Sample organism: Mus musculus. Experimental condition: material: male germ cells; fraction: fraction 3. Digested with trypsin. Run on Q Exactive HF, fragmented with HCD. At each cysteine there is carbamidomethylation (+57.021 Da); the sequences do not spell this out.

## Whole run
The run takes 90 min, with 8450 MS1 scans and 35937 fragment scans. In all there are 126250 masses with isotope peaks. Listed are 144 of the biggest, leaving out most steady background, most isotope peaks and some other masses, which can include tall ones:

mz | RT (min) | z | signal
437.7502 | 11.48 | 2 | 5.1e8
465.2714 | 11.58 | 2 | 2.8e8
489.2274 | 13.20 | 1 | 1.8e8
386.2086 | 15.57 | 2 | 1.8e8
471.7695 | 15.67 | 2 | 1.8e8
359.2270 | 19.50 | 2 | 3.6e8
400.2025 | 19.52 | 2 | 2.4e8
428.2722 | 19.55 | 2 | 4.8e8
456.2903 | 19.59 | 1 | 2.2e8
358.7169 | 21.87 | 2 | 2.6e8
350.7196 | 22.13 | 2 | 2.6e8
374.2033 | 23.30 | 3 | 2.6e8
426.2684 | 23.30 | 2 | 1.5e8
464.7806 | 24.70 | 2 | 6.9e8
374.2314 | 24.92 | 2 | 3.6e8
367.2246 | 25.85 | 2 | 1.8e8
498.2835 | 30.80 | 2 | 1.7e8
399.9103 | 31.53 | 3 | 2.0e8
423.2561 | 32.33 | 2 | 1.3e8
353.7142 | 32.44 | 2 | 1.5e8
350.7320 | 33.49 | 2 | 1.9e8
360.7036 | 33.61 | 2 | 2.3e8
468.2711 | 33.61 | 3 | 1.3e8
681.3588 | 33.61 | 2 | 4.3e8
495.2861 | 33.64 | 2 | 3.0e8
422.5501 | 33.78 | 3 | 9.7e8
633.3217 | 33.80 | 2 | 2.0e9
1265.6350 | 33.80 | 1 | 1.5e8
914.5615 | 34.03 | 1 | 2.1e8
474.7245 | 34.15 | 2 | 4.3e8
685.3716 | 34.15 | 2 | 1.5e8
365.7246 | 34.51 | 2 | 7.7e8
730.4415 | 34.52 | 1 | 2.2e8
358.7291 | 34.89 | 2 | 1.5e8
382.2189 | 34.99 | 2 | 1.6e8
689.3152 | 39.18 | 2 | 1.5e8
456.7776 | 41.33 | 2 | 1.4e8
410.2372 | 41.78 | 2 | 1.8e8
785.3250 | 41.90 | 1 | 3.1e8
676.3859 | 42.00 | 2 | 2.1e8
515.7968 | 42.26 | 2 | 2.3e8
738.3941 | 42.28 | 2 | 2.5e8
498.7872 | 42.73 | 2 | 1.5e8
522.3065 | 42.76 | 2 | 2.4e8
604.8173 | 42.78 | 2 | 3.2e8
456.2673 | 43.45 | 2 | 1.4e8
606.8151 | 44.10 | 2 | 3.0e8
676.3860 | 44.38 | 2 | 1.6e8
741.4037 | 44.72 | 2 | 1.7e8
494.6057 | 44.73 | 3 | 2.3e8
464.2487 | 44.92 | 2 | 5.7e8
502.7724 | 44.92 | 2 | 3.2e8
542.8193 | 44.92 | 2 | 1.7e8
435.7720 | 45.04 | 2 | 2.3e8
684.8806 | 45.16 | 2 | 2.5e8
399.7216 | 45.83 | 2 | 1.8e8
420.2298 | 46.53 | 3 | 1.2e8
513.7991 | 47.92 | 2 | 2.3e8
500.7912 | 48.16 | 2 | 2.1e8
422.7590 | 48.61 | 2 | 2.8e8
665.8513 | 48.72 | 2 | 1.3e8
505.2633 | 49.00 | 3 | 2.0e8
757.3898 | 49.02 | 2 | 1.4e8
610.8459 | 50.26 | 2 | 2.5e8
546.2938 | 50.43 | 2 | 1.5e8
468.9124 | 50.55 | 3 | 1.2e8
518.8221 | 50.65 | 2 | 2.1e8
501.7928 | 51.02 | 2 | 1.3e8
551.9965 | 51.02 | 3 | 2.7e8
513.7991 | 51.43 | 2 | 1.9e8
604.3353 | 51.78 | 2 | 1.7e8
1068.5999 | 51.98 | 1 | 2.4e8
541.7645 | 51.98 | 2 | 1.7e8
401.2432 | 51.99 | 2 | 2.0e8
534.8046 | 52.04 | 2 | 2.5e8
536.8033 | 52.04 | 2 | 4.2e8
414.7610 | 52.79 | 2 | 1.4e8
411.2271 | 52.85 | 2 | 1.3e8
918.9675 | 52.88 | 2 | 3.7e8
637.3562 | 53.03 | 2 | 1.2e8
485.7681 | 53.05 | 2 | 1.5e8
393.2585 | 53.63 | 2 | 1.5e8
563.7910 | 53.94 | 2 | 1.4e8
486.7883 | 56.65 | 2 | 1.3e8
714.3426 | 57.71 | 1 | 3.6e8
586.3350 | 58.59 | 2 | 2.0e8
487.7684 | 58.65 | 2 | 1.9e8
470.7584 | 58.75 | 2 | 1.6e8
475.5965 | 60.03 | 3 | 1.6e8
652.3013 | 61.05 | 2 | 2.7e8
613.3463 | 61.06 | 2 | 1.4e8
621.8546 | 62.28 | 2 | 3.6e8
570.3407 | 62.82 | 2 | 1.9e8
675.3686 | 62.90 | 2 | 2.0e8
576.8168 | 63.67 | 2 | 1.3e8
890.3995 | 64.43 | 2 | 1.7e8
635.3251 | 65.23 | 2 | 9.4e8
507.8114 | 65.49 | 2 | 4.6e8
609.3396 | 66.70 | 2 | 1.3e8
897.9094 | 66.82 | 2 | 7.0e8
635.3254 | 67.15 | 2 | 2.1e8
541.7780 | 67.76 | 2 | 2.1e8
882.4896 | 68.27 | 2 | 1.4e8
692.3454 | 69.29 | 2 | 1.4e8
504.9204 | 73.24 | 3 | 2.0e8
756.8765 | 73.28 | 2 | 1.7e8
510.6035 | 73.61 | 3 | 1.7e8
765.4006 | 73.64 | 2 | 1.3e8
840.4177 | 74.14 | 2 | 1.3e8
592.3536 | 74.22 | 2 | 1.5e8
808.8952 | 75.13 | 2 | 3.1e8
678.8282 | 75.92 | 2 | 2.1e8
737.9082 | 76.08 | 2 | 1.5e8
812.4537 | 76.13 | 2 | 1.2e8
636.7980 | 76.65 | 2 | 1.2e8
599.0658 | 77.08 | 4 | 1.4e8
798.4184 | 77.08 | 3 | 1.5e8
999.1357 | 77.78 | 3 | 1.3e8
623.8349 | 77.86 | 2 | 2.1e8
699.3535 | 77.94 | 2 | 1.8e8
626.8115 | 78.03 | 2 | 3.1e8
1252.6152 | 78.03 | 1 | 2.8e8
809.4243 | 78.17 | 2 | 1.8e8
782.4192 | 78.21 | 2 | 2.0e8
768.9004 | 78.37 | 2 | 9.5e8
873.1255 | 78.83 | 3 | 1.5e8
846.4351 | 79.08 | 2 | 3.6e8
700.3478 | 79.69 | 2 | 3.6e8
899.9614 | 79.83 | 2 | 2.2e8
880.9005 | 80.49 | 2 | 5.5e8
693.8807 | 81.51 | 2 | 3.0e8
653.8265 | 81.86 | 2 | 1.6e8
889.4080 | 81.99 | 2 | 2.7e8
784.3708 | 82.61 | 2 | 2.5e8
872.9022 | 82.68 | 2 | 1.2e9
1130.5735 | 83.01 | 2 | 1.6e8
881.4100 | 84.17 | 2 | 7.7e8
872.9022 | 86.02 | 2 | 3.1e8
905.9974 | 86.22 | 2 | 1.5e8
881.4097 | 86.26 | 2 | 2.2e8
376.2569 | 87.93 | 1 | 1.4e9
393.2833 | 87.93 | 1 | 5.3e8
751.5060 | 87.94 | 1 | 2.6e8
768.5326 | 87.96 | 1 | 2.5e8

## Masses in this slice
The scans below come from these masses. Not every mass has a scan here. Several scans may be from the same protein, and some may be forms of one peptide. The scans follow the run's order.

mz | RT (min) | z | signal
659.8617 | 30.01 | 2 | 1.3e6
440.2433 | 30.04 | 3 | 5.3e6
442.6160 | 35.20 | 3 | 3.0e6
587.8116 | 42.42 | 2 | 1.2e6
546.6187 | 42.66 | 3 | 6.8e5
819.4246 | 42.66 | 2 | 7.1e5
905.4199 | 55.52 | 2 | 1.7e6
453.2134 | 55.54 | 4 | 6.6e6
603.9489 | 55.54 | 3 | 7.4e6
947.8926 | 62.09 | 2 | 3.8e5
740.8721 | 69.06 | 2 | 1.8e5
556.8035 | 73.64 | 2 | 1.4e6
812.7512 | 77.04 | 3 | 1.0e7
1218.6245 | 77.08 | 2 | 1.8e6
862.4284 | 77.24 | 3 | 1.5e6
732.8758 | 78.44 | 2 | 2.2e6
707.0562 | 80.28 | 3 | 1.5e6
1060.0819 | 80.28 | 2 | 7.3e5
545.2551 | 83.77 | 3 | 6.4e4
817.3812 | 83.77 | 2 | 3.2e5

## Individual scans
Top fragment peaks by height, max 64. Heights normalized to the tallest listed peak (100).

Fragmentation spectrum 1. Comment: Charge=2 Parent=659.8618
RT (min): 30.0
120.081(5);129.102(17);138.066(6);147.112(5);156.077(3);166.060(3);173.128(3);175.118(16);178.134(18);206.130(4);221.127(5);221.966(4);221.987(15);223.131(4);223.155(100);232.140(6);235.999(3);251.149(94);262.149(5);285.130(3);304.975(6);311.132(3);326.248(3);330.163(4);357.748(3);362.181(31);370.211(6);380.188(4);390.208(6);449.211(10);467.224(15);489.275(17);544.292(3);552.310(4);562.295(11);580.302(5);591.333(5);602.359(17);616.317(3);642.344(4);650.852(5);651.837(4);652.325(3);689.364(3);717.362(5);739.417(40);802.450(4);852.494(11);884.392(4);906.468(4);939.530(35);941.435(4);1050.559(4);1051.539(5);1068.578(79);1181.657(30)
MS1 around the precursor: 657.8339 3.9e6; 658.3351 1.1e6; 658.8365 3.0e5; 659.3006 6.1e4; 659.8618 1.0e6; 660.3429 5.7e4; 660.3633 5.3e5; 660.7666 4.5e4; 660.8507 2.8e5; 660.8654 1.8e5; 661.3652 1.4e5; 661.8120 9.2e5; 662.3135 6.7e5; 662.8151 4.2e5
Possible peptides:
  HLESIHIVQSR (0.99)
Assigned peaks: 175.118 [y1], 223.155 [a2], 251.149 [b2], 262.149 [y2], 330.163 [int(LES)], 362.181 [b3-18], 370.211 [y6^2], 380.188 [b3], 390.208 [y3], 449.211 [b4-18], 467.224 [b4], 489.275 [y4], 552.310 [a5], 562.295 [b5-18], 580.302 [b5], 591.333 [y10^2], 602.359 [y5], 650.852 [precursor-18^2], 689.364 [a6], 717.362 [b6], 739.417 [y6], 852.494 [y7], 939.530 [y8], 1050.559 [y9-18], 1051.539 [y9-17], 1068.578 [y9], 1181.657 [y10]

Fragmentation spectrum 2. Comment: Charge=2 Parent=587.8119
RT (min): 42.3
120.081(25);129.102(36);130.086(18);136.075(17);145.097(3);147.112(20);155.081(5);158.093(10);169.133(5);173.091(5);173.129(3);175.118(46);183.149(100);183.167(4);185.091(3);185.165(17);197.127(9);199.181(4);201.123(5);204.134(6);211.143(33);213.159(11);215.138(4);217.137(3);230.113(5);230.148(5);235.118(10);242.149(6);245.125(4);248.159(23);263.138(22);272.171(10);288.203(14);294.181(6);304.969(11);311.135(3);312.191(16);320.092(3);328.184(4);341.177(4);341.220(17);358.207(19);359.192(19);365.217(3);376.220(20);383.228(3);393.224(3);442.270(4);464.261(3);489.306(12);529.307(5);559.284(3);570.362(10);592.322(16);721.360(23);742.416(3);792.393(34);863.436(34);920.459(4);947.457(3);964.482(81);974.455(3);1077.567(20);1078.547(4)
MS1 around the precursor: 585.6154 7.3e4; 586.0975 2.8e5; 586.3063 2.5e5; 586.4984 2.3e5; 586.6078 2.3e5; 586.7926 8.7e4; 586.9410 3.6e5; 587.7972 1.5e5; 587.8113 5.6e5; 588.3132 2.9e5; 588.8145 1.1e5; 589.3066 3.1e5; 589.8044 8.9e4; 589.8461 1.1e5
Possible peptides:
  PLTAAEQAAFR (0.99)
Assigned peaks: 120.081 [F immonium], 145.097 [int(TA-28)], 155.081 [int(TA-18)], 158.093 [y1-17], 173.091 [int(TA)], 175.118 [y1], 183.149 [a2], 197.127 [int(LT-18)], 211.143 [b2], 215.138 [int(LT)], 294.181 [b3-18], 312.191 [b3], 365.217 [b4-18], 383.228 [b4], 393.224 [y3], 464.261 [y4], 592.322 [y5], 721.360 [y6], 792.393 [y7], 863.436 [y8], 947.457 [y9-17], 964.482 [y9], 1077.567 [y10]

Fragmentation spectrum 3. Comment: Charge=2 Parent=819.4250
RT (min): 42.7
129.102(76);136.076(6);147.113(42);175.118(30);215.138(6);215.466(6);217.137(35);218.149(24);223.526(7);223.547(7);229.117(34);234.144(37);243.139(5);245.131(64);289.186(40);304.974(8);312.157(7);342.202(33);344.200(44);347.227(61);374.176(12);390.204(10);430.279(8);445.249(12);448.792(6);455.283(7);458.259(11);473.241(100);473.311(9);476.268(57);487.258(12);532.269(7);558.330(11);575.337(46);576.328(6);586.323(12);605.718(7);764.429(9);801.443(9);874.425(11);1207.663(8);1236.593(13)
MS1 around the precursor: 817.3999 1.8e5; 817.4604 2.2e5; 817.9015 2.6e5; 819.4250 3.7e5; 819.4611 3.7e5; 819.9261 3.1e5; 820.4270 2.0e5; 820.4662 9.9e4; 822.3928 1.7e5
Possible peptides:
  KNSTTDQVYQAIAAK (0.99)
Assigned peaks: 129.102 [y1-18], 136.076 [Y immonium], 147.113 [y1], 218.149 [y2], 289.186 [y3], 473.311 [y5], 532.269 [b5], 764.429 [y7], 874.425 [b8], 1236.593 [b11]

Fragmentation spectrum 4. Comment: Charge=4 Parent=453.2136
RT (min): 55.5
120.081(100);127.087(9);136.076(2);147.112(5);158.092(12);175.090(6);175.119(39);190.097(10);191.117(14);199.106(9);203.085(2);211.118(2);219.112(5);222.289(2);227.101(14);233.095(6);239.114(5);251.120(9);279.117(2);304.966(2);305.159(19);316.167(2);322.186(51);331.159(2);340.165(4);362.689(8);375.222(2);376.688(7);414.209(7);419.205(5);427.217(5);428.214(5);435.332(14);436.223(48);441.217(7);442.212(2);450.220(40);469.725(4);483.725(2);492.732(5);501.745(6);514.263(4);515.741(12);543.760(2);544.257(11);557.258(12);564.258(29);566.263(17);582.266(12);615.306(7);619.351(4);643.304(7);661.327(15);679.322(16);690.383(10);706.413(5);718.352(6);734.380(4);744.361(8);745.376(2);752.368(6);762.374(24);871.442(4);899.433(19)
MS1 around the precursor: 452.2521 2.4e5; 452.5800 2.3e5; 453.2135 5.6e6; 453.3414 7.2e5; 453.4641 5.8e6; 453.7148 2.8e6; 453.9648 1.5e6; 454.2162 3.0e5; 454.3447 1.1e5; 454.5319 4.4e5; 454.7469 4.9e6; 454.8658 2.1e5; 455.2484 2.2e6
Possible peptides:
  FDRLETHMTPEMFR (0.99)
Assigned peaks: 120.081 [F immonium], 158.092 [y1-17], 175.119 [y1], 199.106 [int(TP)], 211.118 [int(TH-28)], 227.101 [int(PE)], 233.095 [int(MT)], 239.114 [int(TH)], 251.120 [int(MF-28)], 279.117 [int(MF)], 305.159 [y2-17], 322.186 [y2], 331.159 [y5-18^2], 340.165 [y5^2], 419.205 [b3], 441.217 [b7-18^2], 450.220 [b7^2], 514.263 [int(DRLE)], 515.741 [b8^2], 557.258 [b9-18^2], 564.258 [y4-18], 566.263 [b9^2], 582.266 [y4], 661.327 [b5], 679.322 [y5], 734.380 [a6], 744.361 [b6-18], 762.374 [b6], 871.442 [a7], 899.433 [b7]

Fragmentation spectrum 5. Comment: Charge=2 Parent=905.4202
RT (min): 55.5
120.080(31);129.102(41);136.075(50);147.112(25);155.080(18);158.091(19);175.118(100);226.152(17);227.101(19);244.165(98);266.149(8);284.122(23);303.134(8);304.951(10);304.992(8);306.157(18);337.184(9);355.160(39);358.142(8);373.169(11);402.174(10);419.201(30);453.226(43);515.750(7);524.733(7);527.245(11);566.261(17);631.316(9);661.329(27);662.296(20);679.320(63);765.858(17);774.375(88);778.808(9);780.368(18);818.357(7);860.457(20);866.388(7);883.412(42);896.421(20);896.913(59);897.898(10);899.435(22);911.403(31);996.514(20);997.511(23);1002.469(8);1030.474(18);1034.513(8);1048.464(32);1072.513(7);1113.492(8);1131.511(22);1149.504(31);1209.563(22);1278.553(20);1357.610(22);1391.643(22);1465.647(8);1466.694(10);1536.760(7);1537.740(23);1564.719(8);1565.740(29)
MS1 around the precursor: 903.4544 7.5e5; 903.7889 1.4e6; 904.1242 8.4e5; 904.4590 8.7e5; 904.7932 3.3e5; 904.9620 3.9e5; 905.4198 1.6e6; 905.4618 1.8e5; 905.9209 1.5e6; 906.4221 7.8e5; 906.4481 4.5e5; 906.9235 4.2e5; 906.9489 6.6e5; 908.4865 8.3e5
The same neutral mass as scan 4, in a different charge state and at about the same time. Recurring here: scan 4's b3, b5, b7, b8^2, b9^2, y1 and y5.
Possible peptides:
  FDRLETHMTPEMFR (0.99)
Assigned peaks: 120.080 [F immonium], 158.091 [y1-17], 175.118 [y1], 227.101 [int(PE)], 358.142 [int(PEM)], 402.174 [b3-17], 419.201 [b3], 453.226 [y3], 515.750 [b8^2], 524.733 [y8^2], 566.261 [b9^2], 661.329 [b5], 662.296 [y5-17], 679.320 [y5], 765.858 [y12-17^2], 774.375 [y12^2], 780.368 [y6], 818.357 [b13^2], 896.421 [precursor-18^2], 896.913 [precursor-17^2], 899.435 [b7], 911.403 [y7], 1030.474 [b8], 1048.464 [y8], 1113.492 [b9-18], 1131.511 [b9], 1149.504 [y9], 1278.553 [y10], 1357.610 [b11], 1391.643 [y11]

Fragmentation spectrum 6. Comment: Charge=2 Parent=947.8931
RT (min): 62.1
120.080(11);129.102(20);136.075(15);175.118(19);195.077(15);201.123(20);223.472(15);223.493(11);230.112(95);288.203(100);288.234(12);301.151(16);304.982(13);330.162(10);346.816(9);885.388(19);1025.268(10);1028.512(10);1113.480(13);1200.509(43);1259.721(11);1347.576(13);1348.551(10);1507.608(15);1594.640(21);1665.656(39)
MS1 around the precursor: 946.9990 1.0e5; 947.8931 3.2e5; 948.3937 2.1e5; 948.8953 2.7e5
Possible peptides:
  TQASCFSNNYMMGDLR (0.99)
Assigned peaks: 120.080 [F immonium], 136.075 [Y immonium], 175.118 [y1], 230.112 [b2], 288.203 [y2], 301.151 [b3], 885.388 [y7], 1113.480 [y9], 1200.509 [y10], 1347.576 [y11], 1507.608 [y12], 1594.640 [y13]

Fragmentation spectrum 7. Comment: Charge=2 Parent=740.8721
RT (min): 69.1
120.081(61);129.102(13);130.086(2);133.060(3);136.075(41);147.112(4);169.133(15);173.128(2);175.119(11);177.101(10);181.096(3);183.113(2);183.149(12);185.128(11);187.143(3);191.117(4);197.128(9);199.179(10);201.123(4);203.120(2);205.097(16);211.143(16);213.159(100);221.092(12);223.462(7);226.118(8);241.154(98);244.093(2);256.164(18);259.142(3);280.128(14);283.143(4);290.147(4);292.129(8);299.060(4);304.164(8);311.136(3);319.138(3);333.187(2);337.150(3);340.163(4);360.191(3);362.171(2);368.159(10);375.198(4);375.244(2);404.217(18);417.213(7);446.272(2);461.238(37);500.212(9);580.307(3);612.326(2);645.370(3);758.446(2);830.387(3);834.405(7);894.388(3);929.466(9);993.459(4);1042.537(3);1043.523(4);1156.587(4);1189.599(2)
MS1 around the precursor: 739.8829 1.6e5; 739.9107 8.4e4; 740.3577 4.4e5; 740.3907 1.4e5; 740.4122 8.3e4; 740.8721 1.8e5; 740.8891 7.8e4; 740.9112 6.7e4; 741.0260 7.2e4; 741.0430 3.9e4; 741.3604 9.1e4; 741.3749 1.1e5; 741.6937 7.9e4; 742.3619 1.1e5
Possible peptides:
  GVFAIVEM(ox)GDISAR (0.95)
Assigned peaks: 120.081 [F immonium], 129.102 [a2], 175.119 [y1], 304.164 [b3], 333.187 [y3], 375.198 [b4], 446.272 [y4], 894.388 [y8], 929.466 [y9-64], 993.459 [y9]

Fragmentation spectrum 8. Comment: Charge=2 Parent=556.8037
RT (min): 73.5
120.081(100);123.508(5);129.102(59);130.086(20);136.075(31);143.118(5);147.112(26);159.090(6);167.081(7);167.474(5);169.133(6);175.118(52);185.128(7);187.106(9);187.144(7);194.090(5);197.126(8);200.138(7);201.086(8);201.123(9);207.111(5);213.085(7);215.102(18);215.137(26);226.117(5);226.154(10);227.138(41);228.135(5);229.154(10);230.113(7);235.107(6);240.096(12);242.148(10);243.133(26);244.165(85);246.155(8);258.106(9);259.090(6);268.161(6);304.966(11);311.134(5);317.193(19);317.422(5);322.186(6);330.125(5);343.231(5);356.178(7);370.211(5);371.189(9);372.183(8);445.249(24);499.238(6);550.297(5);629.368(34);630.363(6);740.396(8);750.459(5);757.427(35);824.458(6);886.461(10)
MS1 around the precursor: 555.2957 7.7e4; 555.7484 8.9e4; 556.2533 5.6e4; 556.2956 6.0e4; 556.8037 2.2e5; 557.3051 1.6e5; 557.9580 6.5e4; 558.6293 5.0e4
Possible peptides:
  (ac)-ALEQALQAAR (0.99)
Assigned peaks: 175.118 [y1], 227.138 [b2], 246.155 [y2], 317.193 [y3], 356.178 [b3], 371.189 [int(LEQ)], 445.249 [y4], 629.368 [y6], 740.396 [y7-17], 757.427 [y7], 886.461 [y8]

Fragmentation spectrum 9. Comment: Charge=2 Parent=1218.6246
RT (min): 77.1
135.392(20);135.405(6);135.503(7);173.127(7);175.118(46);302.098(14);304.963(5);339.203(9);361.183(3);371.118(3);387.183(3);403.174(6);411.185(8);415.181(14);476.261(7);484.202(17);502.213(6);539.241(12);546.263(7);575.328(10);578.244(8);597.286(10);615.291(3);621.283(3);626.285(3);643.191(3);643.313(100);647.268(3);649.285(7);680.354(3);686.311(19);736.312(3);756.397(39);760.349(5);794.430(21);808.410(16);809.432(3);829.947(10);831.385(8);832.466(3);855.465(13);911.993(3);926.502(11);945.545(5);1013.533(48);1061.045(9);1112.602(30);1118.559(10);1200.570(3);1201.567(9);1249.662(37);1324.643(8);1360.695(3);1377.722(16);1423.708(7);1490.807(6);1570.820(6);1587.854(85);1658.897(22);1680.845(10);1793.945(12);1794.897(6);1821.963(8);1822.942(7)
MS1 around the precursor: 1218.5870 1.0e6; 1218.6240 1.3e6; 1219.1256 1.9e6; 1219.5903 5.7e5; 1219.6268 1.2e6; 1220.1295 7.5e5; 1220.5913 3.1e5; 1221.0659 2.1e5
Possible peptides:
  SIN(deam)GELYAPLQHVSAVLPGGAADR (0.98)
Assigned peaks: 173.127 [a2], 175.118 [y1], 302.098 [int(N(deam)GE)], 339.203 [int(PLQ)], 361.183 [y3], 415.181 [int(IN(deam)GE)], 476.261 [int(PLQH)], 484.202 [b5-18], 502.213 [b5], 546.263 [y6], 575.328 [int(PLQHV)], 597.286 [b6-18], 615.291 [b6], 626.285 [y7-17], 643.313 [y7], 680.354 [y14-18^2], 756.397 [y8], 760.349 [b7-18], 794.430 [y16^2], 829.947 [y17^2], 831.385 [b8-18], 855.465 [y9], 926.502 [y10], 1013.533 [y11], 1061.045 [y21^2], 1112.602 [y12], 1118.559 [y22^2], 1249.662 [y13], 1324.643 [b12], 1360.695 [y14-17], 1377.722 [y14], 1423.708 [b13], 1490.807 [y15], 1570.820 [y16-17], 1587.854 [y16], 1658.897 [y17], 1680.845 [b16], 1793.945 [b17], 1821.963 [y18]

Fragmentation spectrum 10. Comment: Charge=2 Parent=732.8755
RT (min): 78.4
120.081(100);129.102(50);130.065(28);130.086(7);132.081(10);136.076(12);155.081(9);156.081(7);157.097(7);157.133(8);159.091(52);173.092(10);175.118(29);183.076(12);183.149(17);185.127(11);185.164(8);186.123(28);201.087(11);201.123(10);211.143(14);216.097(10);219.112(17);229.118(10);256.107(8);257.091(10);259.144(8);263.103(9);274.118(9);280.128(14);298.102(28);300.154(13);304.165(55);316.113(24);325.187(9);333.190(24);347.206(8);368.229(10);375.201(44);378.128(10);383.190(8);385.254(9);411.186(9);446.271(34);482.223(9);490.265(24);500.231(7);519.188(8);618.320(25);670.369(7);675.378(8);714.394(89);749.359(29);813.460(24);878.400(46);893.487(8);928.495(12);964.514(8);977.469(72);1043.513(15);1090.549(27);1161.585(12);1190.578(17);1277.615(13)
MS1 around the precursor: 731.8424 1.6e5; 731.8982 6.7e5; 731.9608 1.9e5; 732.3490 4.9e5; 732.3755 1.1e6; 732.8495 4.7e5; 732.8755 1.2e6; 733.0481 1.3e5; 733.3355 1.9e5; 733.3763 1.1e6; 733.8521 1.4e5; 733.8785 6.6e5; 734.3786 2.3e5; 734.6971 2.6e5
Compared with scan 7, the neutral mass is about 15.99 Da lighter. Shared peaks include that scan's b3, b4, y1, y3 and y4. Moved by the same mass: that scan's y8 to 878.400, y9 to 977.469.
Possible peptides:
  GVFAIVEMGDISAR (0.99)
Assigned peaks: 120.081 [F immonium], 129.102 [a2], 157.097 [b2], 157.133 [int(AI-28)], 175.118 [y1], 185.127 [int(AI)], 201.123 [int(IS)], 219.112 [int(FA)], 229.118 [int(VE)], 304.165 [b3], 333.190 [y3], 347.206 [a4], 375.201 [b4], 446.271 [y4], 618.320 [y6], 749.359 [y7], 878.400 [y8], 977.469 [y9], 1090.549 [y10], 1161.585 [y11]
Looks chimeric with: WSFDDVPMTPLR, 2+, precursor 732.35. Ions: 274.118 [b2], 385.254 [y3], 714.394 [y6], 813.460 [y7], 928.495 [y8], 1043.513 [y9], 1190.578 [y10], 1277.615 [y11]

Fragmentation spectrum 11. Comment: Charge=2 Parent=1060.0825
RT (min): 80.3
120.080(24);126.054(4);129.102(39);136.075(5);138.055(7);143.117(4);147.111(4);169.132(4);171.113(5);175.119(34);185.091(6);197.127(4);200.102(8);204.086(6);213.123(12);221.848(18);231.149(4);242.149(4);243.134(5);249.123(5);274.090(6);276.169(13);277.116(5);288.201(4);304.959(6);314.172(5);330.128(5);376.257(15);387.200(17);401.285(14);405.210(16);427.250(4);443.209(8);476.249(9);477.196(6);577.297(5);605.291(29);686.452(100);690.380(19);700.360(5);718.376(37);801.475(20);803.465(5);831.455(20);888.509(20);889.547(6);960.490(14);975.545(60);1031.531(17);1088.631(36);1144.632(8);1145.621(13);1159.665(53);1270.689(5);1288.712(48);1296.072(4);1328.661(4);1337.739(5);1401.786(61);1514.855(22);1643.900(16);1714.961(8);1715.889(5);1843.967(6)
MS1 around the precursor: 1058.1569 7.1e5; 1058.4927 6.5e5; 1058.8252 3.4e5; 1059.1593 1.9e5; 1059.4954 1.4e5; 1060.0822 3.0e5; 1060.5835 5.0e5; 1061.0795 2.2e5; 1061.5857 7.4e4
Possible peptides:
  KFEAEILEAISSN(deam)SVVIIR (0.99)
Assigned peaks: 120.080 [F immonium], 175.119 [y1], 243.134 [int(EI)], 249.123 [int(FE-28)], 276.169 [b2], 277.116 [int(FE)], 288.201 [y2], 314.172 [int(AEI)], 330.128 [int(EAE)], 387.200 [b3-18], 401.285 [y3], 405.210 [b3], 427.250 [int(AEIL)], 443.209 [int(EAEI)], 476.249 [b4], 477.196 [int(FEAE)], 577.297 [a5], 605.291 [b5], 686.452 [y6], 690.380 [a6], 700.360 [b6-18], 718.376 [b6], 801.475 [y7], 803.465 [a7], 831.455 [b7], 888.509 [y8], 960.490 [b8], 975.545 [y9], 1031.531 [b9], 1088.631 [y10], 1144.632 [b10], 1159.665 [y11], 1270.689 [y12-18], 1288.712 [y12], 1401.786 [y13], 1514.855 [y14], 1643.900 [y15], 1714.961 [y16], 1843.967 [y17]

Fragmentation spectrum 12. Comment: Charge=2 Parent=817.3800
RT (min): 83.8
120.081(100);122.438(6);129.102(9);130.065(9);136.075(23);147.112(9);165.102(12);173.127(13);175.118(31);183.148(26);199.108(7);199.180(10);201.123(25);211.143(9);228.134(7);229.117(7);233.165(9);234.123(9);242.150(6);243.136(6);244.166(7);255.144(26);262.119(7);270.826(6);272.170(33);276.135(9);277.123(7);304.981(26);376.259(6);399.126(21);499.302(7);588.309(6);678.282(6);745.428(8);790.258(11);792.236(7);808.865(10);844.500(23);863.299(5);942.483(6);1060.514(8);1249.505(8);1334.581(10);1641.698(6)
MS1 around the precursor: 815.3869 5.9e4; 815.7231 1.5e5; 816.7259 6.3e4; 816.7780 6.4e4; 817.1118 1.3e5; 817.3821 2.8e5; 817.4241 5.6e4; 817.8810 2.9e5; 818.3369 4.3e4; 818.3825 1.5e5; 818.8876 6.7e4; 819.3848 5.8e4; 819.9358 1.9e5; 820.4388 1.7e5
Possible peptides:
  NFDFEDVFVNIPR + a sodium ion in place of a proton (+21.982 Da) (site open) (0.90)
Assigned peaks: 120.081 [F immonium], 175.118 [y1], 183.148 [int(IP-28)], 211.143 [int(IP)], 228.134 [int(NI)], 234.123 [a2], 255.144 [y2-17], 262.119 [b2], 272.170 [y2], 399.126 [b3], 499.302 [y4], 745.428 [y6], 790.258 [b6], 808.865 [precursor-17^2], 844.500 [y7], 1249.505 [b10]

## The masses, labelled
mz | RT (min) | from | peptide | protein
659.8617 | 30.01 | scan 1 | HLESIHIVQSR | Meioc
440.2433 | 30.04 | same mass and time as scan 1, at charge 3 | HLESIHIVQSR | Meioc
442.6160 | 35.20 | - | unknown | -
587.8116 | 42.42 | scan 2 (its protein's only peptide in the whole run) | PLTAAEQAAFR | Pkn1 (rests on one peptide)
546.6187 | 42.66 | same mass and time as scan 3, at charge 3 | KNSTTDQVYQAIAAK | Snx27
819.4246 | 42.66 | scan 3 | KNSTTDQVYQAIAAK | Snx27
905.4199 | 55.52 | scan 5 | FDRLETHMTPEMFR | Dhx9
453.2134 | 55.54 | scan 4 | FDRLETHMTPEMFR | Dhx9
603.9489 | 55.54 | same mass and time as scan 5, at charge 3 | FDRLETHMTPEMFR | Dhx9
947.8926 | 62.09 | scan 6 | TQASCFSNNYMMGDLR | Meioc
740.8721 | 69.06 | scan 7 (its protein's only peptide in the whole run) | GVFAIVEM(ox)GDISAR | Tut1 (rests on one peptide)
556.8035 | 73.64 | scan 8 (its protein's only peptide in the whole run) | (ac)-ALEQALQAAR | Espn (rests on one peptide)
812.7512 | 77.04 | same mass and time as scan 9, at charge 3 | SIN(deam)GELYAPLQHVSAVLPGGAADR | Snx27
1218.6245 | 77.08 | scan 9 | SIN(deam)GELYAPLQHVSAVLPGGAADR | Snx27
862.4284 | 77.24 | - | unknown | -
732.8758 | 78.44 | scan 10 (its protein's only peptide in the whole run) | GVFAIVEMGDISAR | Tut1 (rests on one peptide)
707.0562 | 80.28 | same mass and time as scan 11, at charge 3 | KFEAEILEAISSN(deam)SVVIIR | Dhx9
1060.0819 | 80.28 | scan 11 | KFEAEILEAISSN(deam)SVVIIR | Dhx9
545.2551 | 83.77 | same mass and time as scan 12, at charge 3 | NFDFEDVFVNIPR, carrying a sodium ion in place of a proton (+21.982 Da) at an undetermined site | Ndufa9
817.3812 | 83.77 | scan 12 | NFDFEDVFVNIPR with a sodium ion in place of a proton (+21.982 Da) (unlocalised) | Ndufa9

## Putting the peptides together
- Scans 1 and 6: 2 peptides of Meiosis-specific coiled-coil domain-containing protein MEIOC (Meioc, A2AG06). These scans cover residues 669-684 and 856-866 of its 965 residues.
- Scans 3 and 9: 2 peptides of Sorting nexin-27 (Snx27, Q3UHD6). These scans cover residues 67-90 and 291-305 of its 539 residues.
- Scans 4, 5 and 11: 2 peptides of ATP-dependent RNA helicase A (Dhx9, O70133). These scans cover residues 394-412 and 784-797 of its 1380 residues.